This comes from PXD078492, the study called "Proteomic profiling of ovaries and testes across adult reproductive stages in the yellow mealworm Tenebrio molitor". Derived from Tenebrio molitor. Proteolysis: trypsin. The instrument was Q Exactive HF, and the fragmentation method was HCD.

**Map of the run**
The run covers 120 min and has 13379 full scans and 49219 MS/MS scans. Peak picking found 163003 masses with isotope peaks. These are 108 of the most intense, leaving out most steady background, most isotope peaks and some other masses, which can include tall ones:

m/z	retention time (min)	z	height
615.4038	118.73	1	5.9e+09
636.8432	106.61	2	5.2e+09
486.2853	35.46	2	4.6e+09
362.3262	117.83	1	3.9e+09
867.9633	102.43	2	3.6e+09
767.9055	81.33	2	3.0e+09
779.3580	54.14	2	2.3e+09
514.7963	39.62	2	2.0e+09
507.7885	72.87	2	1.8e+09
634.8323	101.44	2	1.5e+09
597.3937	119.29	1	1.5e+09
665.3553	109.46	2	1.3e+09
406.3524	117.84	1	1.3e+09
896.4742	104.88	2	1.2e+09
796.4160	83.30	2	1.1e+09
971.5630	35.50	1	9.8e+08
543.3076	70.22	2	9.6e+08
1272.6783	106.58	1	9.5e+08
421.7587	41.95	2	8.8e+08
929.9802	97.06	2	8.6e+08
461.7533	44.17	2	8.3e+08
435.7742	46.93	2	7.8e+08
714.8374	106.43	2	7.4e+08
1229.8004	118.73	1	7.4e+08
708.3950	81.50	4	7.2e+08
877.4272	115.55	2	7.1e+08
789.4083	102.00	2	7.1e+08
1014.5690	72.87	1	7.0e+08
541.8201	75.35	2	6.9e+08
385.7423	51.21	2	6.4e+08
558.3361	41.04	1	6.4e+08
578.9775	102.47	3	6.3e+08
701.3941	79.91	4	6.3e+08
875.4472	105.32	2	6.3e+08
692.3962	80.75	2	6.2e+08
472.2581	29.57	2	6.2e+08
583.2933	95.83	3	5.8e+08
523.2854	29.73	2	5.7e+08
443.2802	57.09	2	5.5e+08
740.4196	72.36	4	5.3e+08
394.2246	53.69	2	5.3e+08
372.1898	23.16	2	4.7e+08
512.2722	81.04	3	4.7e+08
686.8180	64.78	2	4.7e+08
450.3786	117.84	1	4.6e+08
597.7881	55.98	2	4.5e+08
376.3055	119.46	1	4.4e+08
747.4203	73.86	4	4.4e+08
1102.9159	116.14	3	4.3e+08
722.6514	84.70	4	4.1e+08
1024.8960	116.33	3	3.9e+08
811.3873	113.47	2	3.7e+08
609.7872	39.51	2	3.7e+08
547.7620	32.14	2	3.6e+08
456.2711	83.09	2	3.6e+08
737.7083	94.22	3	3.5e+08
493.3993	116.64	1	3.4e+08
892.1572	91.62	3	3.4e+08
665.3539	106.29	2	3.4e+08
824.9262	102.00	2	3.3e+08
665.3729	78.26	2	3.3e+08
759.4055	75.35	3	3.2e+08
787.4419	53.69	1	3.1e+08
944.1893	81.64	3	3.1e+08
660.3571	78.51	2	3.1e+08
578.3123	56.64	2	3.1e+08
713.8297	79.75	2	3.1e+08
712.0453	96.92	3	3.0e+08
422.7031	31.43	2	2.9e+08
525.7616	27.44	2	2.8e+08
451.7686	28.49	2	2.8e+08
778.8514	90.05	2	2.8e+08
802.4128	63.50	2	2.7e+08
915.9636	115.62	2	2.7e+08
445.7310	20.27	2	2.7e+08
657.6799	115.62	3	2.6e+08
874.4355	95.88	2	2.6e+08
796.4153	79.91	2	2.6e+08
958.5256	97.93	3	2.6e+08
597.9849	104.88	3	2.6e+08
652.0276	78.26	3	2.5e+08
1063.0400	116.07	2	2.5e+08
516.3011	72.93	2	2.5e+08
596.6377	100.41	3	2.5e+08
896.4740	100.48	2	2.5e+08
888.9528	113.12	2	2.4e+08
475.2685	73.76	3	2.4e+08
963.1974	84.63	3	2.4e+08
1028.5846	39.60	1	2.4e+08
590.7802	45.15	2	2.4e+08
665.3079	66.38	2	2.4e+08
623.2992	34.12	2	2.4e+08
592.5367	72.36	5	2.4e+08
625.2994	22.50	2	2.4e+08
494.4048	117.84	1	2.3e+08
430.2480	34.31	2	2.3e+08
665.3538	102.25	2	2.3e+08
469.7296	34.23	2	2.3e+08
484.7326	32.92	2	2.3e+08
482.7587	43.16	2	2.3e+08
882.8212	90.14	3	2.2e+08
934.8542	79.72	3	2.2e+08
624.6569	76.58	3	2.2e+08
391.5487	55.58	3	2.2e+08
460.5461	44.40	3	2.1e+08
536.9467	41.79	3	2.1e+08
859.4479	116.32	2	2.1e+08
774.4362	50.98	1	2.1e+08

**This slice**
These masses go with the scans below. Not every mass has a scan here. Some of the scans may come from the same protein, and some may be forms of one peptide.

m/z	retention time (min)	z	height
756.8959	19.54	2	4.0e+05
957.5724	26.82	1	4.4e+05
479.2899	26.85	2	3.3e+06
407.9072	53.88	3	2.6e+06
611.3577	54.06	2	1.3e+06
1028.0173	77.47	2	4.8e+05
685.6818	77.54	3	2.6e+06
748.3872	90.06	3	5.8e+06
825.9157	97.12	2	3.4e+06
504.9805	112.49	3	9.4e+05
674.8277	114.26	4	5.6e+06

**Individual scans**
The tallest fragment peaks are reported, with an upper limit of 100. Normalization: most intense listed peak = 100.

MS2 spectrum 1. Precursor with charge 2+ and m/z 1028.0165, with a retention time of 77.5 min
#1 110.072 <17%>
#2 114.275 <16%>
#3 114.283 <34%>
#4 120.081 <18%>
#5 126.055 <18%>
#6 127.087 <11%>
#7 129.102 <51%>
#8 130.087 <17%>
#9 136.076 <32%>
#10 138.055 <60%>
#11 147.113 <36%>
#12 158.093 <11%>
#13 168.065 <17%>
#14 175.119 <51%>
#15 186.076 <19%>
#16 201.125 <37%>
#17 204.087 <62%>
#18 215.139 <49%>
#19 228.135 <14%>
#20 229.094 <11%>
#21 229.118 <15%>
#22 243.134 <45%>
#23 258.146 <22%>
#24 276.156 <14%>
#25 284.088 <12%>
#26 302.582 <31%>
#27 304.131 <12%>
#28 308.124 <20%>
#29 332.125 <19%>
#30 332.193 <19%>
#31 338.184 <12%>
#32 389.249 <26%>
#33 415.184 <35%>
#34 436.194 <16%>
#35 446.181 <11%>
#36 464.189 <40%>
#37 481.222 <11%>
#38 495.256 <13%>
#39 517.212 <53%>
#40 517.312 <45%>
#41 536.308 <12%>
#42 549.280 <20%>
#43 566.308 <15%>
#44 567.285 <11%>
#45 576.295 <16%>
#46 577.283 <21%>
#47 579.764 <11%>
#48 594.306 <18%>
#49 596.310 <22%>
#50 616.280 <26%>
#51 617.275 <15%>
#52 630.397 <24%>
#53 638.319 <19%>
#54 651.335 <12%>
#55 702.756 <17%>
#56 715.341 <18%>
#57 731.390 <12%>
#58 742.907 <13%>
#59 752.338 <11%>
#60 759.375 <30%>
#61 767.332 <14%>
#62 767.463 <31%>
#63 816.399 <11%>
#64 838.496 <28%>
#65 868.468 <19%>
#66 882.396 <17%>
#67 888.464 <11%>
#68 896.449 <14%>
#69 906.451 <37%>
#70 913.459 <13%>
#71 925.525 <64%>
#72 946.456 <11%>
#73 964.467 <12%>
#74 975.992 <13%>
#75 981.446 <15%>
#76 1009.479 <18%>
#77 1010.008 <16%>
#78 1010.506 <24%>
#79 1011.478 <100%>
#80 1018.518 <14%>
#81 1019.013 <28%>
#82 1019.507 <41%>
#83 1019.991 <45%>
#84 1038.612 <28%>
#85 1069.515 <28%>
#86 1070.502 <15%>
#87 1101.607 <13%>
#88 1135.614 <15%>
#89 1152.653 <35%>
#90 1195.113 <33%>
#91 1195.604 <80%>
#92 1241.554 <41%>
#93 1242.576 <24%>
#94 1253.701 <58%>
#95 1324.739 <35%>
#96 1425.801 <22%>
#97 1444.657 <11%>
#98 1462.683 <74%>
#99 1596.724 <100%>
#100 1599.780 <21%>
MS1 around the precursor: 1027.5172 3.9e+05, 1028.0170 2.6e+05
Best hit: DINNGDTATNLSAHIQTLR at M+1 - high
Source protein: Small ribosomal subunit protein eS4 (GEV33_010174, A0A8J6LA21)
Explained peaks:
H immonium 110.072
y1-NH3 158.093
y1 175.119
a2 201.125
b2 229.118
y3 389.249
y4 517.312
y5 630.397
y6 767.463
y7 838.496
y17 2+ 913.459
y8 925.525
precursor-H2O 2+ 1018.518
precursor-NH3 2+ 1019.013
precursor-NH3 2+ 13C 1019.507
y9 1038.612
y10-NH3 1135.614
y10 1152.653
y11 1253.701
y12 1324.739
y13 1425.801

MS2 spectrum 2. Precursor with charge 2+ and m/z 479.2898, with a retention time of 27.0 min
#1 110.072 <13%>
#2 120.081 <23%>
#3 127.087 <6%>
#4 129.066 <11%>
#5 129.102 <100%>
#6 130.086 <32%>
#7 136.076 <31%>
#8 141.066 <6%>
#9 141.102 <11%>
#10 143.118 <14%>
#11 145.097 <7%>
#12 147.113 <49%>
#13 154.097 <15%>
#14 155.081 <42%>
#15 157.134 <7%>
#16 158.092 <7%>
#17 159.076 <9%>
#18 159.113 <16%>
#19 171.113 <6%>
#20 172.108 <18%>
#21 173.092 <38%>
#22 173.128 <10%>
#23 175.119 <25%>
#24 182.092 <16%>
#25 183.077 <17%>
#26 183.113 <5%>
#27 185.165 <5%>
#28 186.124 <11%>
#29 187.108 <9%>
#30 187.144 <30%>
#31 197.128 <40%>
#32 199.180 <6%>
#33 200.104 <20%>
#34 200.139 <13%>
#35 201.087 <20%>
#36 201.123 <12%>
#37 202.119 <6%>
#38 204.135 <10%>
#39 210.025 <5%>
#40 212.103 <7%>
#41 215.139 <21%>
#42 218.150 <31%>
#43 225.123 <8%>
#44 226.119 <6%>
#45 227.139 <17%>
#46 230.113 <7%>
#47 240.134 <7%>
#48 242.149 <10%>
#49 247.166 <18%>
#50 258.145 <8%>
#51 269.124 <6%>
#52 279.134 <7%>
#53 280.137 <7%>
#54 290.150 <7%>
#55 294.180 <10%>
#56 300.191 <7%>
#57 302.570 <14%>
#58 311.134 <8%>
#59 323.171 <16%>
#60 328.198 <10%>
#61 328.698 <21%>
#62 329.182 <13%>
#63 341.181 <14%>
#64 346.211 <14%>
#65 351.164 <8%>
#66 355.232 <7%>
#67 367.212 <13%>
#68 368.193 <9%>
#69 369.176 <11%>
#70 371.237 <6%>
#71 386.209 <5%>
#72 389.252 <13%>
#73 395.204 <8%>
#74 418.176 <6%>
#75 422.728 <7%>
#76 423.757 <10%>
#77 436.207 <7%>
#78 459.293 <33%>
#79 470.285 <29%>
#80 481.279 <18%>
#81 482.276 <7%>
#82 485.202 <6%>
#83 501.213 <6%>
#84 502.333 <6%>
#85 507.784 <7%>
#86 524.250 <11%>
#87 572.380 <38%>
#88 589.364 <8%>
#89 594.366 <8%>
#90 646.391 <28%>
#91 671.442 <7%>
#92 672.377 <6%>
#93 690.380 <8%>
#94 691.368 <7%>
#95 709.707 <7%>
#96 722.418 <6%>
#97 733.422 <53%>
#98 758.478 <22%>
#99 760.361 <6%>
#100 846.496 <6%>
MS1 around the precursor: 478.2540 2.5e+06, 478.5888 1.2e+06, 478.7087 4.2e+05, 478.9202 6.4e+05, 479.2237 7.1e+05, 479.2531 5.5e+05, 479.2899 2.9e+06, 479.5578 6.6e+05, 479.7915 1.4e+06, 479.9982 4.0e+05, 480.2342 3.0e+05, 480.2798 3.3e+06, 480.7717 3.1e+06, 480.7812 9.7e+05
Best hit: QASVIIQAK - high
Source protein: Small ribosomal subunit protein eS4 (GEV33_010174, A0A8J6LA21)
Explained peaks:
y1-H2O 129.102
y1-NH3 130.086
y1 147.113
a2 172.108
b2-H2O 182.092
b2-NH3 183.077
b2 200.104
y2-H2O 200.139
y2-NH3 201.123
y2 218.150
internal-ASV-H2O 240.134
internal-ASV 258.145
b3-H2O 269.124
internal-SVI 300.191
y3-H2O 328.198
y3-NH3 329.182
y3 346.211
internal-IIQ 355.232
b4-H2O 368.193
b4-NH3 369.176
b4 386.209
y4 459.293
precursor-H2O 2+ 470.285
b5-H2O 481.279
y5 572.380
b6-H2O 594.366
y6 671.442
b7-H2O 722.418
y7 758.478

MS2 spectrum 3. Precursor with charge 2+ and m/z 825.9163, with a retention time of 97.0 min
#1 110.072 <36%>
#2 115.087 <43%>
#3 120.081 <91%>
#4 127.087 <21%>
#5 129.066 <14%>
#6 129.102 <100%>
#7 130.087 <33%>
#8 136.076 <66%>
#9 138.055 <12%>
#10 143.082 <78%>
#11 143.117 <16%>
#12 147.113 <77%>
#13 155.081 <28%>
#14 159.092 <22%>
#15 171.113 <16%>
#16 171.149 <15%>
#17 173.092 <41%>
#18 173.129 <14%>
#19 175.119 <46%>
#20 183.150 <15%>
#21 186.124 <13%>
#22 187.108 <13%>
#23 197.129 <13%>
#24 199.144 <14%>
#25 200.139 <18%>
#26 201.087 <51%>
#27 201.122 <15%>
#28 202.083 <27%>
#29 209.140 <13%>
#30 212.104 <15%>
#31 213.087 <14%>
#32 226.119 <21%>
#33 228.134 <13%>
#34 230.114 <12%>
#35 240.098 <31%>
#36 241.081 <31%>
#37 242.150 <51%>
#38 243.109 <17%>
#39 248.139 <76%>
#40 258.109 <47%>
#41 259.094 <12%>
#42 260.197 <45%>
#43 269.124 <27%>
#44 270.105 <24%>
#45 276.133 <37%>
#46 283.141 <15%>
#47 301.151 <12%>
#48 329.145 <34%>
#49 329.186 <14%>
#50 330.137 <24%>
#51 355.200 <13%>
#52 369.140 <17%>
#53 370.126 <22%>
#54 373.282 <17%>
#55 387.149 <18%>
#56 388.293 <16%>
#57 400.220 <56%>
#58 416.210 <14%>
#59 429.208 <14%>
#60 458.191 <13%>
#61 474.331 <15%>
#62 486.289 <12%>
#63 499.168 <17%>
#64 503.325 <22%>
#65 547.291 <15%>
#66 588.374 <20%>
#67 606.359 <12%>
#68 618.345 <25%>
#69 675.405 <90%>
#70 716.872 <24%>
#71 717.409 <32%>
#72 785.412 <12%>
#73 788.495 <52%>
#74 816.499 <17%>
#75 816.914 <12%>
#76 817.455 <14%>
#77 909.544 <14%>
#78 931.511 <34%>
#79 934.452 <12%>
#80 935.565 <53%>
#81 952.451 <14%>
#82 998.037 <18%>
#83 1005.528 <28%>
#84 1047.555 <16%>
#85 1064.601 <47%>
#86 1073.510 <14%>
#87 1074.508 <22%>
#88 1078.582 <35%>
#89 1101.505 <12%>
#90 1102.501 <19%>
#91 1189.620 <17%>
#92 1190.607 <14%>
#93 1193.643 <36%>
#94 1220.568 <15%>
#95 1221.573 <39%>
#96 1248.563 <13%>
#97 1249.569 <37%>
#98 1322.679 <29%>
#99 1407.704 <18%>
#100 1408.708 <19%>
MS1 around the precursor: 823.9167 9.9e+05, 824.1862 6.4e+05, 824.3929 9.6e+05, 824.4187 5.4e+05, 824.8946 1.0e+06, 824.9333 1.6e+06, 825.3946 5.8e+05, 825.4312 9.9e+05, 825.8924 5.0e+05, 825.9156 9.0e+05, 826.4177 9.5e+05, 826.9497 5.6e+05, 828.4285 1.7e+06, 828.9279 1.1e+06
Best hit: AEQEEEFISNTLLK - high
Source protein: Small ribosomal subunit protein eS4 (GEV33_010174, A0A8J6LA21)
Explained peaks:
F immonium 120.081
y1-H2O 129.102
y1-NH3 130.087
y1 147.113
a2 173.092
b2 201.087
y2 260.197
a3 301.151
b3 329.145
internal-EQE-H2O 369.140
y3 373.282
internal-EQE 387.149
b4 458.191
y4 474.331
y5 588.374
y6 675.405
y12-H2O 2+ 716.872
y7 788.495
precursor-H2O 2+ 816.914
y8 935.565
y9 1064.601
y10 1193.643
y11 1322.679

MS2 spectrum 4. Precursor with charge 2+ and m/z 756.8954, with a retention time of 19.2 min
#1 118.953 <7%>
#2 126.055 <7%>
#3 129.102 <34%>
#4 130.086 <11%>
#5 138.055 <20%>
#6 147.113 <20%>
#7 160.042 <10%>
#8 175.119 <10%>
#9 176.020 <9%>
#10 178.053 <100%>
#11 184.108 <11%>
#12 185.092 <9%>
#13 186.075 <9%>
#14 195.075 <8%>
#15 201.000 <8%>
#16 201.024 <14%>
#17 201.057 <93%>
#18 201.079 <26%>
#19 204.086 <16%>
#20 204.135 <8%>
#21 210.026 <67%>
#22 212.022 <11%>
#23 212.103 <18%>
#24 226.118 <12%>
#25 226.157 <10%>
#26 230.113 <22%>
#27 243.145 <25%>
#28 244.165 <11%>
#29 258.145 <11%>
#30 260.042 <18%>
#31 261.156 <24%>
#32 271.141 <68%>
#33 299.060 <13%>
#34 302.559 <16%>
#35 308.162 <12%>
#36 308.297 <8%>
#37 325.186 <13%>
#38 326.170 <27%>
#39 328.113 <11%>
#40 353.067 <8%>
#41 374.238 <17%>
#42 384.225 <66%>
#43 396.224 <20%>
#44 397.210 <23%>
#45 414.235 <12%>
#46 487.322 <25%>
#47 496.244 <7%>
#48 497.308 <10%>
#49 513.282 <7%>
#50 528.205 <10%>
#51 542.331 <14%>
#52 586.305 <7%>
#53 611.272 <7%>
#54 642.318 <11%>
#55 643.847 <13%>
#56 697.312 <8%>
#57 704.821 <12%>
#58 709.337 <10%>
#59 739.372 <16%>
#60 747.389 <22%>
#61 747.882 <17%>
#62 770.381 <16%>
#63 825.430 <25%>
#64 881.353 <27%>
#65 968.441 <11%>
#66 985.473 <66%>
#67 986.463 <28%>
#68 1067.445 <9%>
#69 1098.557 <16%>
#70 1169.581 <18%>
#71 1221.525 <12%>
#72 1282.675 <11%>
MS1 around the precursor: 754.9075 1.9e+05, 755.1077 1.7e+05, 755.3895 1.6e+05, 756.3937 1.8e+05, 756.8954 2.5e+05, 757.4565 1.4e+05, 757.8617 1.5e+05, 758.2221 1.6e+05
Best hit: QTLAISQQEHTQK at M+1 - high
Source protein: Small ribosomal subunit protein eS4 (GEV33_010174, A0A8J6LA21)
Explained peaks:
y1-H2O 129.102
y1-NH3 130.086
y1 147.113
b2-H2O 212.103
b2 230.113
y2-NH3 258.145
b3-H2O 325.186
b3-NH3 326.170
b4-H2O 396.224
b4-NH3 397.210
b4 414.235
y4-NH3 496.244
y4 513.282
y5 642.318
precursor-H2O 2+ 747.389
precursor-NH3 2+ 747.882
y6 770.381
y8-NH3 968.441
y8 985.473
y9 1098.557
y10 1169.581
y11 1282.675

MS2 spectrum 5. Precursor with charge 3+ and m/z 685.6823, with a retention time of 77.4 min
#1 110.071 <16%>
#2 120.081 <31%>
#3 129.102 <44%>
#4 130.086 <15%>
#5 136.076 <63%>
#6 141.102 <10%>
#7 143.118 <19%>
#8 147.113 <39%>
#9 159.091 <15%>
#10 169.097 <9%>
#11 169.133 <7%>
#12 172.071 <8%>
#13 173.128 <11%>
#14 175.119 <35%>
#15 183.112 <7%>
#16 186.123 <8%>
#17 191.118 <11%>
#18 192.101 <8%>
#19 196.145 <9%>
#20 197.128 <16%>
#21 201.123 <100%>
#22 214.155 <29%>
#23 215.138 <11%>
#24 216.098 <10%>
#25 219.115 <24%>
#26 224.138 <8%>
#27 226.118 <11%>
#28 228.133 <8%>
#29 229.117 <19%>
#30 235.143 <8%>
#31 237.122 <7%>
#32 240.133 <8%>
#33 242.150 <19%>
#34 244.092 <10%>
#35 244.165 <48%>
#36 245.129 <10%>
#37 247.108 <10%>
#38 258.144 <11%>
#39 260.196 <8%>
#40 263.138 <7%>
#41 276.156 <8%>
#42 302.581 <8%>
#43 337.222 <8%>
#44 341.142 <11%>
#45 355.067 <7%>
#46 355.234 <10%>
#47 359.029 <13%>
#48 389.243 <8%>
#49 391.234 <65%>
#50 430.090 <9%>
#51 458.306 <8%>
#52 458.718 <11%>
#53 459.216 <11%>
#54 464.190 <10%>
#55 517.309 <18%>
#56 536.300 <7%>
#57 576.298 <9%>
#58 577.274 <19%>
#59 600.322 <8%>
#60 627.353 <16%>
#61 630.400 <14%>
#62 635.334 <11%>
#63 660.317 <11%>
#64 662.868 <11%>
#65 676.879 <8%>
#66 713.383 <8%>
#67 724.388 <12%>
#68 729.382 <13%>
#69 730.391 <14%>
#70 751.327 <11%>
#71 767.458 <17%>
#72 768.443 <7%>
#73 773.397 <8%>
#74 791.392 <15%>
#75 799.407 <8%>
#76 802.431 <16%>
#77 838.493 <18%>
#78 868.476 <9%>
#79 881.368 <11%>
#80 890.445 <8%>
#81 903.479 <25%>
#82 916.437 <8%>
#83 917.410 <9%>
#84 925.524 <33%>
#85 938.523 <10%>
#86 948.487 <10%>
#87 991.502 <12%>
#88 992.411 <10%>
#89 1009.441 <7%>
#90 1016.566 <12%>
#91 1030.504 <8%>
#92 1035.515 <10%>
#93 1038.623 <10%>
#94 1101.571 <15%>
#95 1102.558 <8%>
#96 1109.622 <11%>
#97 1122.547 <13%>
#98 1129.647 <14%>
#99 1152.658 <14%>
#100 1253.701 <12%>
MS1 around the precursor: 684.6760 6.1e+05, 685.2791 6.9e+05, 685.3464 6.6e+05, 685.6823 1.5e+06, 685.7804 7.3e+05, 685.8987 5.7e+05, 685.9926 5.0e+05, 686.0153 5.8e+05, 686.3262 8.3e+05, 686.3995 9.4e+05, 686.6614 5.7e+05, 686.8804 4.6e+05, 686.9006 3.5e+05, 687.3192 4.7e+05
Best hit: DINNGDTATNLSAHIQTLR at M+1 - high
Source protein: Small ribosomal subunit protein eS4 (GEV33_010174, A0A8J6LA21)
Explained peaks:
H immonium 110.071
y1 175.119
y3-H2O 2+ 186.123
a2 201.123
b2 229.117
y4 517.309
y11 2+ 627.353
y5 630.400
y12 2+ 662.868
y13 2+ 713.383
y6 767.458
y15 2+ 799.407
y7 838.493
y8 925.524
y9 1038.623
y10 1152.658
y11 1253.701

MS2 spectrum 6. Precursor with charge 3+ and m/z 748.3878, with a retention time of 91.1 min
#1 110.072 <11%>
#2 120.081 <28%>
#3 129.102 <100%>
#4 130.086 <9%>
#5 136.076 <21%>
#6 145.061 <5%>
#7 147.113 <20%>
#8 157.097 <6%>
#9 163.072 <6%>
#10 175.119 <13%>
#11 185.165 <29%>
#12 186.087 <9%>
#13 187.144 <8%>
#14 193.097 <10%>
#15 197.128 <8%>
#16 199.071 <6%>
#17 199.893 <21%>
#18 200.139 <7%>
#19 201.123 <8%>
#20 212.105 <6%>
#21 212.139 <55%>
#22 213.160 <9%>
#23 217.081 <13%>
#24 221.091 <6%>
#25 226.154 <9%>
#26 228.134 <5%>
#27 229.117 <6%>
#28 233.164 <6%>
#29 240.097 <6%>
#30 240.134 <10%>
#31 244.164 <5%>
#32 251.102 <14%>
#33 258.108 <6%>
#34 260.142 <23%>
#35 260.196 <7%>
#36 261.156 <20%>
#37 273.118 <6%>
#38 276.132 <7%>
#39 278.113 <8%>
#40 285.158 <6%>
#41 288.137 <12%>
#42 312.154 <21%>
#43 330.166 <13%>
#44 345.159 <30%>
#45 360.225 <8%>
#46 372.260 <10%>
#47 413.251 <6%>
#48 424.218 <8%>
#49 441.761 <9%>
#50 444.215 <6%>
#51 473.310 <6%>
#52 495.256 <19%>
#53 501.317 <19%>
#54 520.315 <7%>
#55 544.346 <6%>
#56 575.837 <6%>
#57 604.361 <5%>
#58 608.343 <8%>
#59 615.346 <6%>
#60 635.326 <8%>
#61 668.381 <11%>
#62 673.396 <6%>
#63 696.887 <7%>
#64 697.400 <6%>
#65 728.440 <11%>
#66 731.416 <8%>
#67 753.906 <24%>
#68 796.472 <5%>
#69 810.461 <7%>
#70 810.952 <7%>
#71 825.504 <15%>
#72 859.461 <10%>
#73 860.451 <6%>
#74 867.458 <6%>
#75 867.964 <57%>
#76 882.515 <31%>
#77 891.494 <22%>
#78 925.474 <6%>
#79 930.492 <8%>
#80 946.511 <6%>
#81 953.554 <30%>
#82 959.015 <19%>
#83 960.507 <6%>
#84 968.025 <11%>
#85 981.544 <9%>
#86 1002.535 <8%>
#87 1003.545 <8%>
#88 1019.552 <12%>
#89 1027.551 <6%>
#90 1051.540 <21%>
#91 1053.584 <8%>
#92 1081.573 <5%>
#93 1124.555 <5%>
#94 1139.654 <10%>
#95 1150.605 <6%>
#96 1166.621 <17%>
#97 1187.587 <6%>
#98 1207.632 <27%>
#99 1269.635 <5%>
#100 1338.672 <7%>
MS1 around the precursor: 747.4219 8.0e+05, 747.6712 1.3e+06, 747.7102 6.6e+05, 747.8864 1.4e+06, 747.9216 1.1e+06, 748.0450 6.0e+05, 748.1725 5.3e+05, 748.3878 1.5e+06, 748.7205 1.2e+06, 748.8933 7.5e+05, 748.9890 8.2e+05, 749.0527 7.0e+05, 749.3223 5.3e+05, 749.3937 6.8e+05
Best hit: EKVELENTLEQEQEALVNK - fairly high
Source protein: Small ribosomal subunit protein eS4 (GEV33_010174, A0A8J6LA21)
Explained peaks:
y1-H2O 129.102
y1-NH3 130.086
y1 147.113
b2-H2O 240.134
y2 261.156
y3 360.225
y4 473.310
y5 544.346
y6 673.396
b8-H2O 925.474
y8 930.492
y10 1187.587

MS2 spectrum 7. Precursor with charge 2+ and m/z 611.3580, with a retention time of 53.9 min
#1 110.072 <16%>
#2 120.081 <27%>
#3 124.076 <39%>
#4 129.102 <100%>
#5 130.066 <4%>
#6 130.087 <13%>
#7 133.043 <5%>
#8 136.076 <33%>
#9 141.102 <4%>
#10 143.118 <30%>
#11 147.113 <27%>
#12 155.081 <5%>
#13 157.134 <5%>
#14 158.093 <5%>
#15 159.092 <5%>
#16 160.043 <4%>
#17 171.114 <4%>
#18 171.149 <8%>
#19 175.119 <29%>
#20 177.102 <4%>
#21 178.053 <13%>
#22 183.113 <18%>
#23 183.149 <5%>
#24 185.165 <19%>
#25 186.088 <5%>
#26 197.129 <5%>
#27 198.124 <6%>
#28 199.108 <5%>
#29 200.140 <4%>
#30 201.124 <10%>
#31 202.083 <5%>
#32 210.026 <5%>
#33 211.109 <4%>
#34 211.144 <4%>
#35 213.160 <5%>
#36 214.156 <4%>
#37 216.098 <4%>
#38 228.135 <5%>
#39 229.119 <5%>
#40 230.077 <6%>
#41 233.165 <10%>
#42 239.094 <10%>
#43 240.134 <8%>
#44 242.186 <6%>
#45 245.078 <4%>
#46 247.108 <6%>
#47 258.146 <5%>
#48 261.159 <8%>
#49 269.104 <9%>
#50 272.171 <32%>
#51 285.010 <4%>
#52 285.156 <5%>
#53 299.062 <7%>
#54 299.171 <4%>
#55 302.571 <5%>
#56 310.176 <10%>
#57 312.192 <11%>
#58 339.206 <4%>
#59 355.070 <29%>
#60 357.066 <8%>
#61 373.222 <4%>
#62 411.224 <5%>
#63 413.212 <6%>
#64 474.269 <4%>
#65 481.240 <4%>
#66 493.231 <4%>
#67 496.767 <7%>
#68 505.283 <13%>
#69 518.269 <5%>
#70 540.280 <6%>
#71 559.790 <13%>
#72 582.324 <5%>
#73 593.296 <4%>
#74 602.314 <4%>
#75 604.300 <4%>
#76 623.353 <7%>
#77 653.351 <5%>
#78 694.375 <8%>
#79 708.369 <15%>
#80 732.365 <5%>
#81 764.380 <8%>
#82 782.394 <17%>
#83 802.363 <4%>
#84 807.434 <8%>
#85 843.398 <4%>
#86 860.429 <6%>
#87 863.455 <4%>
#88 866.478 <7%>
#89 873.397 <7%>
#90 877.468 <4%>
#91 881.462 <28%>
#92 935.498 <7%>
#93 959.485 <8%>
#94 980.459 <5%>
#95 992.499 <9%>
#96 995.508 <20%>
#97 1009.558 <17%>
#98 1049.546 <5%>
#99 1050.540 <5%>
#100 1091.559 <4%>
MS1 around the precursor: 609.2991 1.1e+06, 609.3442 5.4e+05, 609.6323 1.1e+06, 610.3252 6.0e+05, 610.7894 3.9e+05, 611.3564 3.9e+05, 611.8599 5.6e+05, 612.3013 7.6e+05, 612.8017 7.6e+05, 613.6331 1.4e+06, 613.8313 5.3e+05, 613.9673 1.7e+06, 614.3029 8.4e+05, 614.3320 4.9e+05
Best hit: VLKVELETYK - high
Source protein: Small ribosomal subunit protein eS4 (GEV33_010174, A0A8J6LA21)
Explained peaks:
y1-H2O 129.102
y1-NH3 130.087
Y immonium 136.076
y1 147.113
a2 185.165
b2 213.160
y2 310.176
y3 411.224
y8-NH3 2+ 496.767
y8 2+ 505.283
y5 653.351
y6-H2O 764.380
y6 782.394
y7-H2O 863.455
y7 881.462
y8 1009.558

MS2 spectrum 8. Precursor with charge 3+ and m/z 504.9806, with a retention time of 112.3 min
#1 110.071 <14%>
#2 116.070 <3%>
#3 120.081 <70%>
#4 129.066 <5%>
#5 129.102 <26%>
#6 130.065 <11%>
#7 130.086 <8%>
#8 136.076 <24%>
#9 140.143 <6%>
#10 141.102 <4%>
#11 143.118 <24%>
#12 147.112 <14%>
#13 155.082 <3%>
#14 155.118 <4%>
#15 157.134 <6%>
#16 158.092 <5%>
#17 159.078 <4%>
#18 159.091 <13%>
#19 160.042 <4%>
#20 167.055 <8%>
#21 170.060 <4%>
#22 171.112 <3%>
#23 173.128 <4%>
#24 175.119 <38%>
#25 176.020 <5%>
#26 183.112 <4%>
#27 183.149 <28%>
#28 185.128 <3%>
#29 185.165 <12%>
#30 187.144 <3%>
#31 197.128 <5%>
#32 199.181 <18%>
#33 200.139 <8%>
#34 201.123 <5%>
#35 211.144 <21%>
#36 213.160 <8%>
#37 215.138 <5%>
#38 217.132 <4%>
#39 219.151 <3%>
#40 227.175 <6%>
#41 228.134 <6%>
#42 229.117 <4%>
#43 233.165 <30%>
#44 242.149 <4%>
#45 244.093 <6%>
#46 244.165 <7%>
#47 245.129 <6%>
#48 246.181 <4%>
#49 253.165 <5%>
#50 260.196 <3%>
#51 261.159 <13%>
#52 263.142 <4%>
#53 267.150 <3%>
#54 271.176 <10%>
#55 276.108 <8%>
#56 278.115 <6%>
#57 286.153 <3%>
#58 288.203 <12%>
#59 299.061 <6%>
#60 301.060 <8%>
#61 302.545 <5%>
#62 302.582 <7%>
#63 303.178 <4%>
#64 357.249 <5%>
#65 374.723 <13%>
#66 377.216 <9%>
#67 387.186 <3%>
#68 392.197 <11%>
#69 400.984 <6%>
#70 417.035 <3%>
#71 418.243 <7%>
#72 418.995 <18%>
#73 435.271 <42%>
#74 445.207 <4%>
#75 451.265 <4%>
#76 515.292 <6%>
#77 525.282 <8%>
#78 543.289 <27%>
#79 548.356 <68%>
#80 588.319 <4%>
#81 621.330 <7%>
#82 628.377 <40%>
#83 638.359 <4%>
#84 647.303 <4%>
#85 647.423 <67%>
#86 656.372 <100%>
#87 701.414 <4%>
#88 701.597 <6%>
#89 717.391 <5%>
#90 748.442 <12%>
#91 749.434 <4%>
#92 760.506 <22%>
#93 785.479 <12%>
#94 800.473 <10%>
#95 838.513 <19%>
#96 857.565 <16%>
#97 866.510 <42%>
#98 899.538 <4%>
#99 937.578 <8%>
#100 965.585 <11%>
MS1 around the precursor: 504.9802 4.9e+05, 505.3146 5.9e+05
Best hit: LRE[Carbamidomethyl]SLPLVIFLR - low; [Carbamidomethyl]-LRESLPLVIFLR - low
These differ only in where the modification sits.
Source protein: Small ribosomal subunit protein eS4 (GEV33_010174, A0A8J6LA21), if the peptide is right
Explained peaks under the best match:
F immonium 120.081
y1-NH3 158.092
internal-SL-CO 173.128
y1 175.119
internal-SL-H2O 183.112
internal-LP-CO 183.149
internal-LV-CO 185.165
internal-SL 201.123
internal-LP 211.144
internal-LV 213.160
internal-IF-CO 233.165
b2-NH3 253.165
internal-IF 261.159
b4-H2O 2+ 263.142
y2-NH3 271.176
y2 288.203
b6 2+ 377.216
internal-E[Carbamidomethyl]SL 387.186
y3-NH3 418.243
y3 435.271
a4 515.292
b4-H2O 525.282
b4 543.289
y4 548.356
a5 628.377
b5-H2O 638.359
y5 647.423
b5 656.372
y6 760.506
a7 838.513
y7 857.565
b7 866.510
a8 937.578
b8 965.585

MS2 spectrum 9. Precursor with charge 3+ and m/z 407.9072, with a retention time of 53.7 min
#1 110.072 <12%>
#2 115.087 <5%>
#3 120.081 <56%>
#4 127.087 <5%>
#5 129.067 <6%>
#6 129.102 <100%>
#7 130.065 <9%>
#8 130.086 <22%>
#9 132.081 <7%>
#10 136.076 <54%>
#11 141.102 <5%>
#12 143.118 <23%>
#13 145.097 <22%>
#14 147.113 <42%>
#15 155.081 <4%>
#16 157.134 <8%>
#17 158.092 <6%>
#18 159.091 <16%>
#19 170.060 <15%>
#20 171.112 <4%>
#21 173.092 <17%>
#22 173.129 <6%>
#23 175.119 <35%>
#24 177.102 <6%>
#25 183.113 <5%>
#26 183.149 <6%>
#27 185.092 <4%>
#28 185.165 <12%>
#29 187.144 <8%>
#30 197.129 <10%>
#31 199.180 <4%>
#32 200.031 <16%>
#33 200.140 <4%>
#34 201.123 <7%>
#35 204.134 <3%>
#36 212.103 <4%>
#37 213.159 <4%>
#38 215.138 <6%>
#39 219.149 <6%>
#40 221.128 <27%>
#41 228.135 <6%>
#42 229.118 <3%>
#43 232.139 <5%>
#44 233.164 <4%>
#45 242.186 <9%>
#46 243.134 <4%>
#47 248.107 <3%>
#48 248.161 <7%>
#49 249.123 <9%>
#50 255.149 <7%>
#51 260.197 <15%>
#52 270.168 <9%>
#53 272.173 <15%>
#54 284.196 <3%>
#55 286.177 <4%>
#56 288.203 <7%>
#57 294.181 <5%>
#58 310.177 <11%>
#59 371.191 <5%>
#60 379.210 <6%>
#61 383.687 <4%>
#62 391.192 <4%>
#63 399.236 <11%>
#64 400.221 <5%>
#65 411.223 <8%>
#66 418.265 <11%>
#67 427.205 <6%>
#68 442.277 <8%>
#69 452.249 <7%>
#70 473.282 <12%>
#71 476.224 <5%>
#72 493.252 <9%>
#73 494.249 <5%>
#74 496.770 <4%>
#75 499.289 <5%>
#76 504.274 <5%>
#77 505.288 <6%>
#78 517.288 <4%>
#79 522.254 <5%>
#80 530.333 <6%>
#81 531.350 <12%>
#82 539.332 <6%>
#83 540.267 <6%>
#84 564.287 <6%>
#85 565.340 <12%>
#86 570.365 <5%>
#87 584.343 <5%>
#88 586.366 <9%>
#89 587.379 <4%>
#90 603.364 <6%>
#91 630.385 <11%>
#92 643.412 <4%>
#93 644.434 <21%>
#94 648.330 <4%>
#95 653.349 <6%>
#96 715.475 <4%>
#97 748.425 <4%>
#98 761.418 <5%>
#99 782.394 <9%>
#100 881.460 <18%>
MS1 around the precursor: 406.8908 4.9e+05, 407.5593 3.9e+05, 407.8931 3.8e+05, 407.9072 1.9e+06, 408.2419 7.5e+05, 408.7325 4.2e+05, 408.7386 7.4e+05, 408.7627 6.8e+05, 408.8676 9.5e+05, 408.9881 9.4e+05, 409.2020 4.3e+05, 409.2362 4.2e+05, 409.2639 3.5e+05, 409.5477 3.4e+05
Same neutral mass as scan 7, in a different charge state and at about the same time. Recurring here: scan 7's b2, y1, y2, y3, y5, y6 and y7.
Best hit: VLKVELETYK - high
Source protein: Small ribosomal subunit protein eS4 (GEV33_010174, A0A8J6LA21)
Explained peaks:
y1-H2O 129.102
y1-NH3 130.086
Y immonium 136.076
y1 147.113
a2 185.165
b2 213.159
y2 310.177
y3 411.223
y8-NH3 2+ 496.770
y4-H2O 522.254
y4 540.267
y5 653.349
y6 782.394
y7 881.460

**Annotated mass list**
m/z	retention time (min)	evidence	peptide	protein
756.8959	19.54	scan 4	QTLAISQQEHTQK at M+1	Small ribosomal subunit protein eS4 (A0A8J6LA21)
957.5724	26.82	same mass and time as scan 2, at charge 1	QASVIIQAK	Small ribosomal subunit protein eS4 (A0A8J6LA21)
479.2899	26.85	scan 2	QASVIIQAK	Small ribosomal subunit protein eS4 (A0A8J6LA21)
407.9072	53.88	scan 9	VLKVELETYK	Small ribosomal subunit protein eS4 (A0A8J6LA21)
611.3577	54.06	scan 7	VLKVELETYK	Small ribosomal subunit protein eS4 (A0A8J6LA21)
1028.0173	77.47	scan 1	DINNGDTATNLSAHIQTLR at M+1	Small ribosomal subunit protein eS4 (A0A8J6LA21)
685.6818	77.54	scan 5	DINNGDTATNLSAHIQTLR at M+1	Small ribosomal subunit protein eS4 (A0A8J6LA21)
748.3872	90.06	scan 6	EKVELENTLEQEQEALVNK	Small ribosomal subunit protein eS4 (A0A8J6LA21)
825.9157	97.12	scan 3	AEQEEEFISNTLLK	Small ribosomal subunit protein eS4 (A0A8J6LA21)
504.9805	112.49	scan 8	LRE[Carbamidomethyl]SLPLVIFLR (only a guess)	Small ribosomal subunit protein eS4 (A0A8J6LA21), if the peptide is right
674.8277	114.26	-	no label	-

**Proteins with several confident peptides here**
- Scans 1, 2, 3, 4, 5, 6, 7 and 9: 6 peptides of Small ribosomal subunit protein eS4 (GEV33_010174, A0A8J6LA21). These scans cover residues 43-52, 67-89, 169-187, 218-236 and 244-256 of its 652 residues. Scan 8 may belong here too.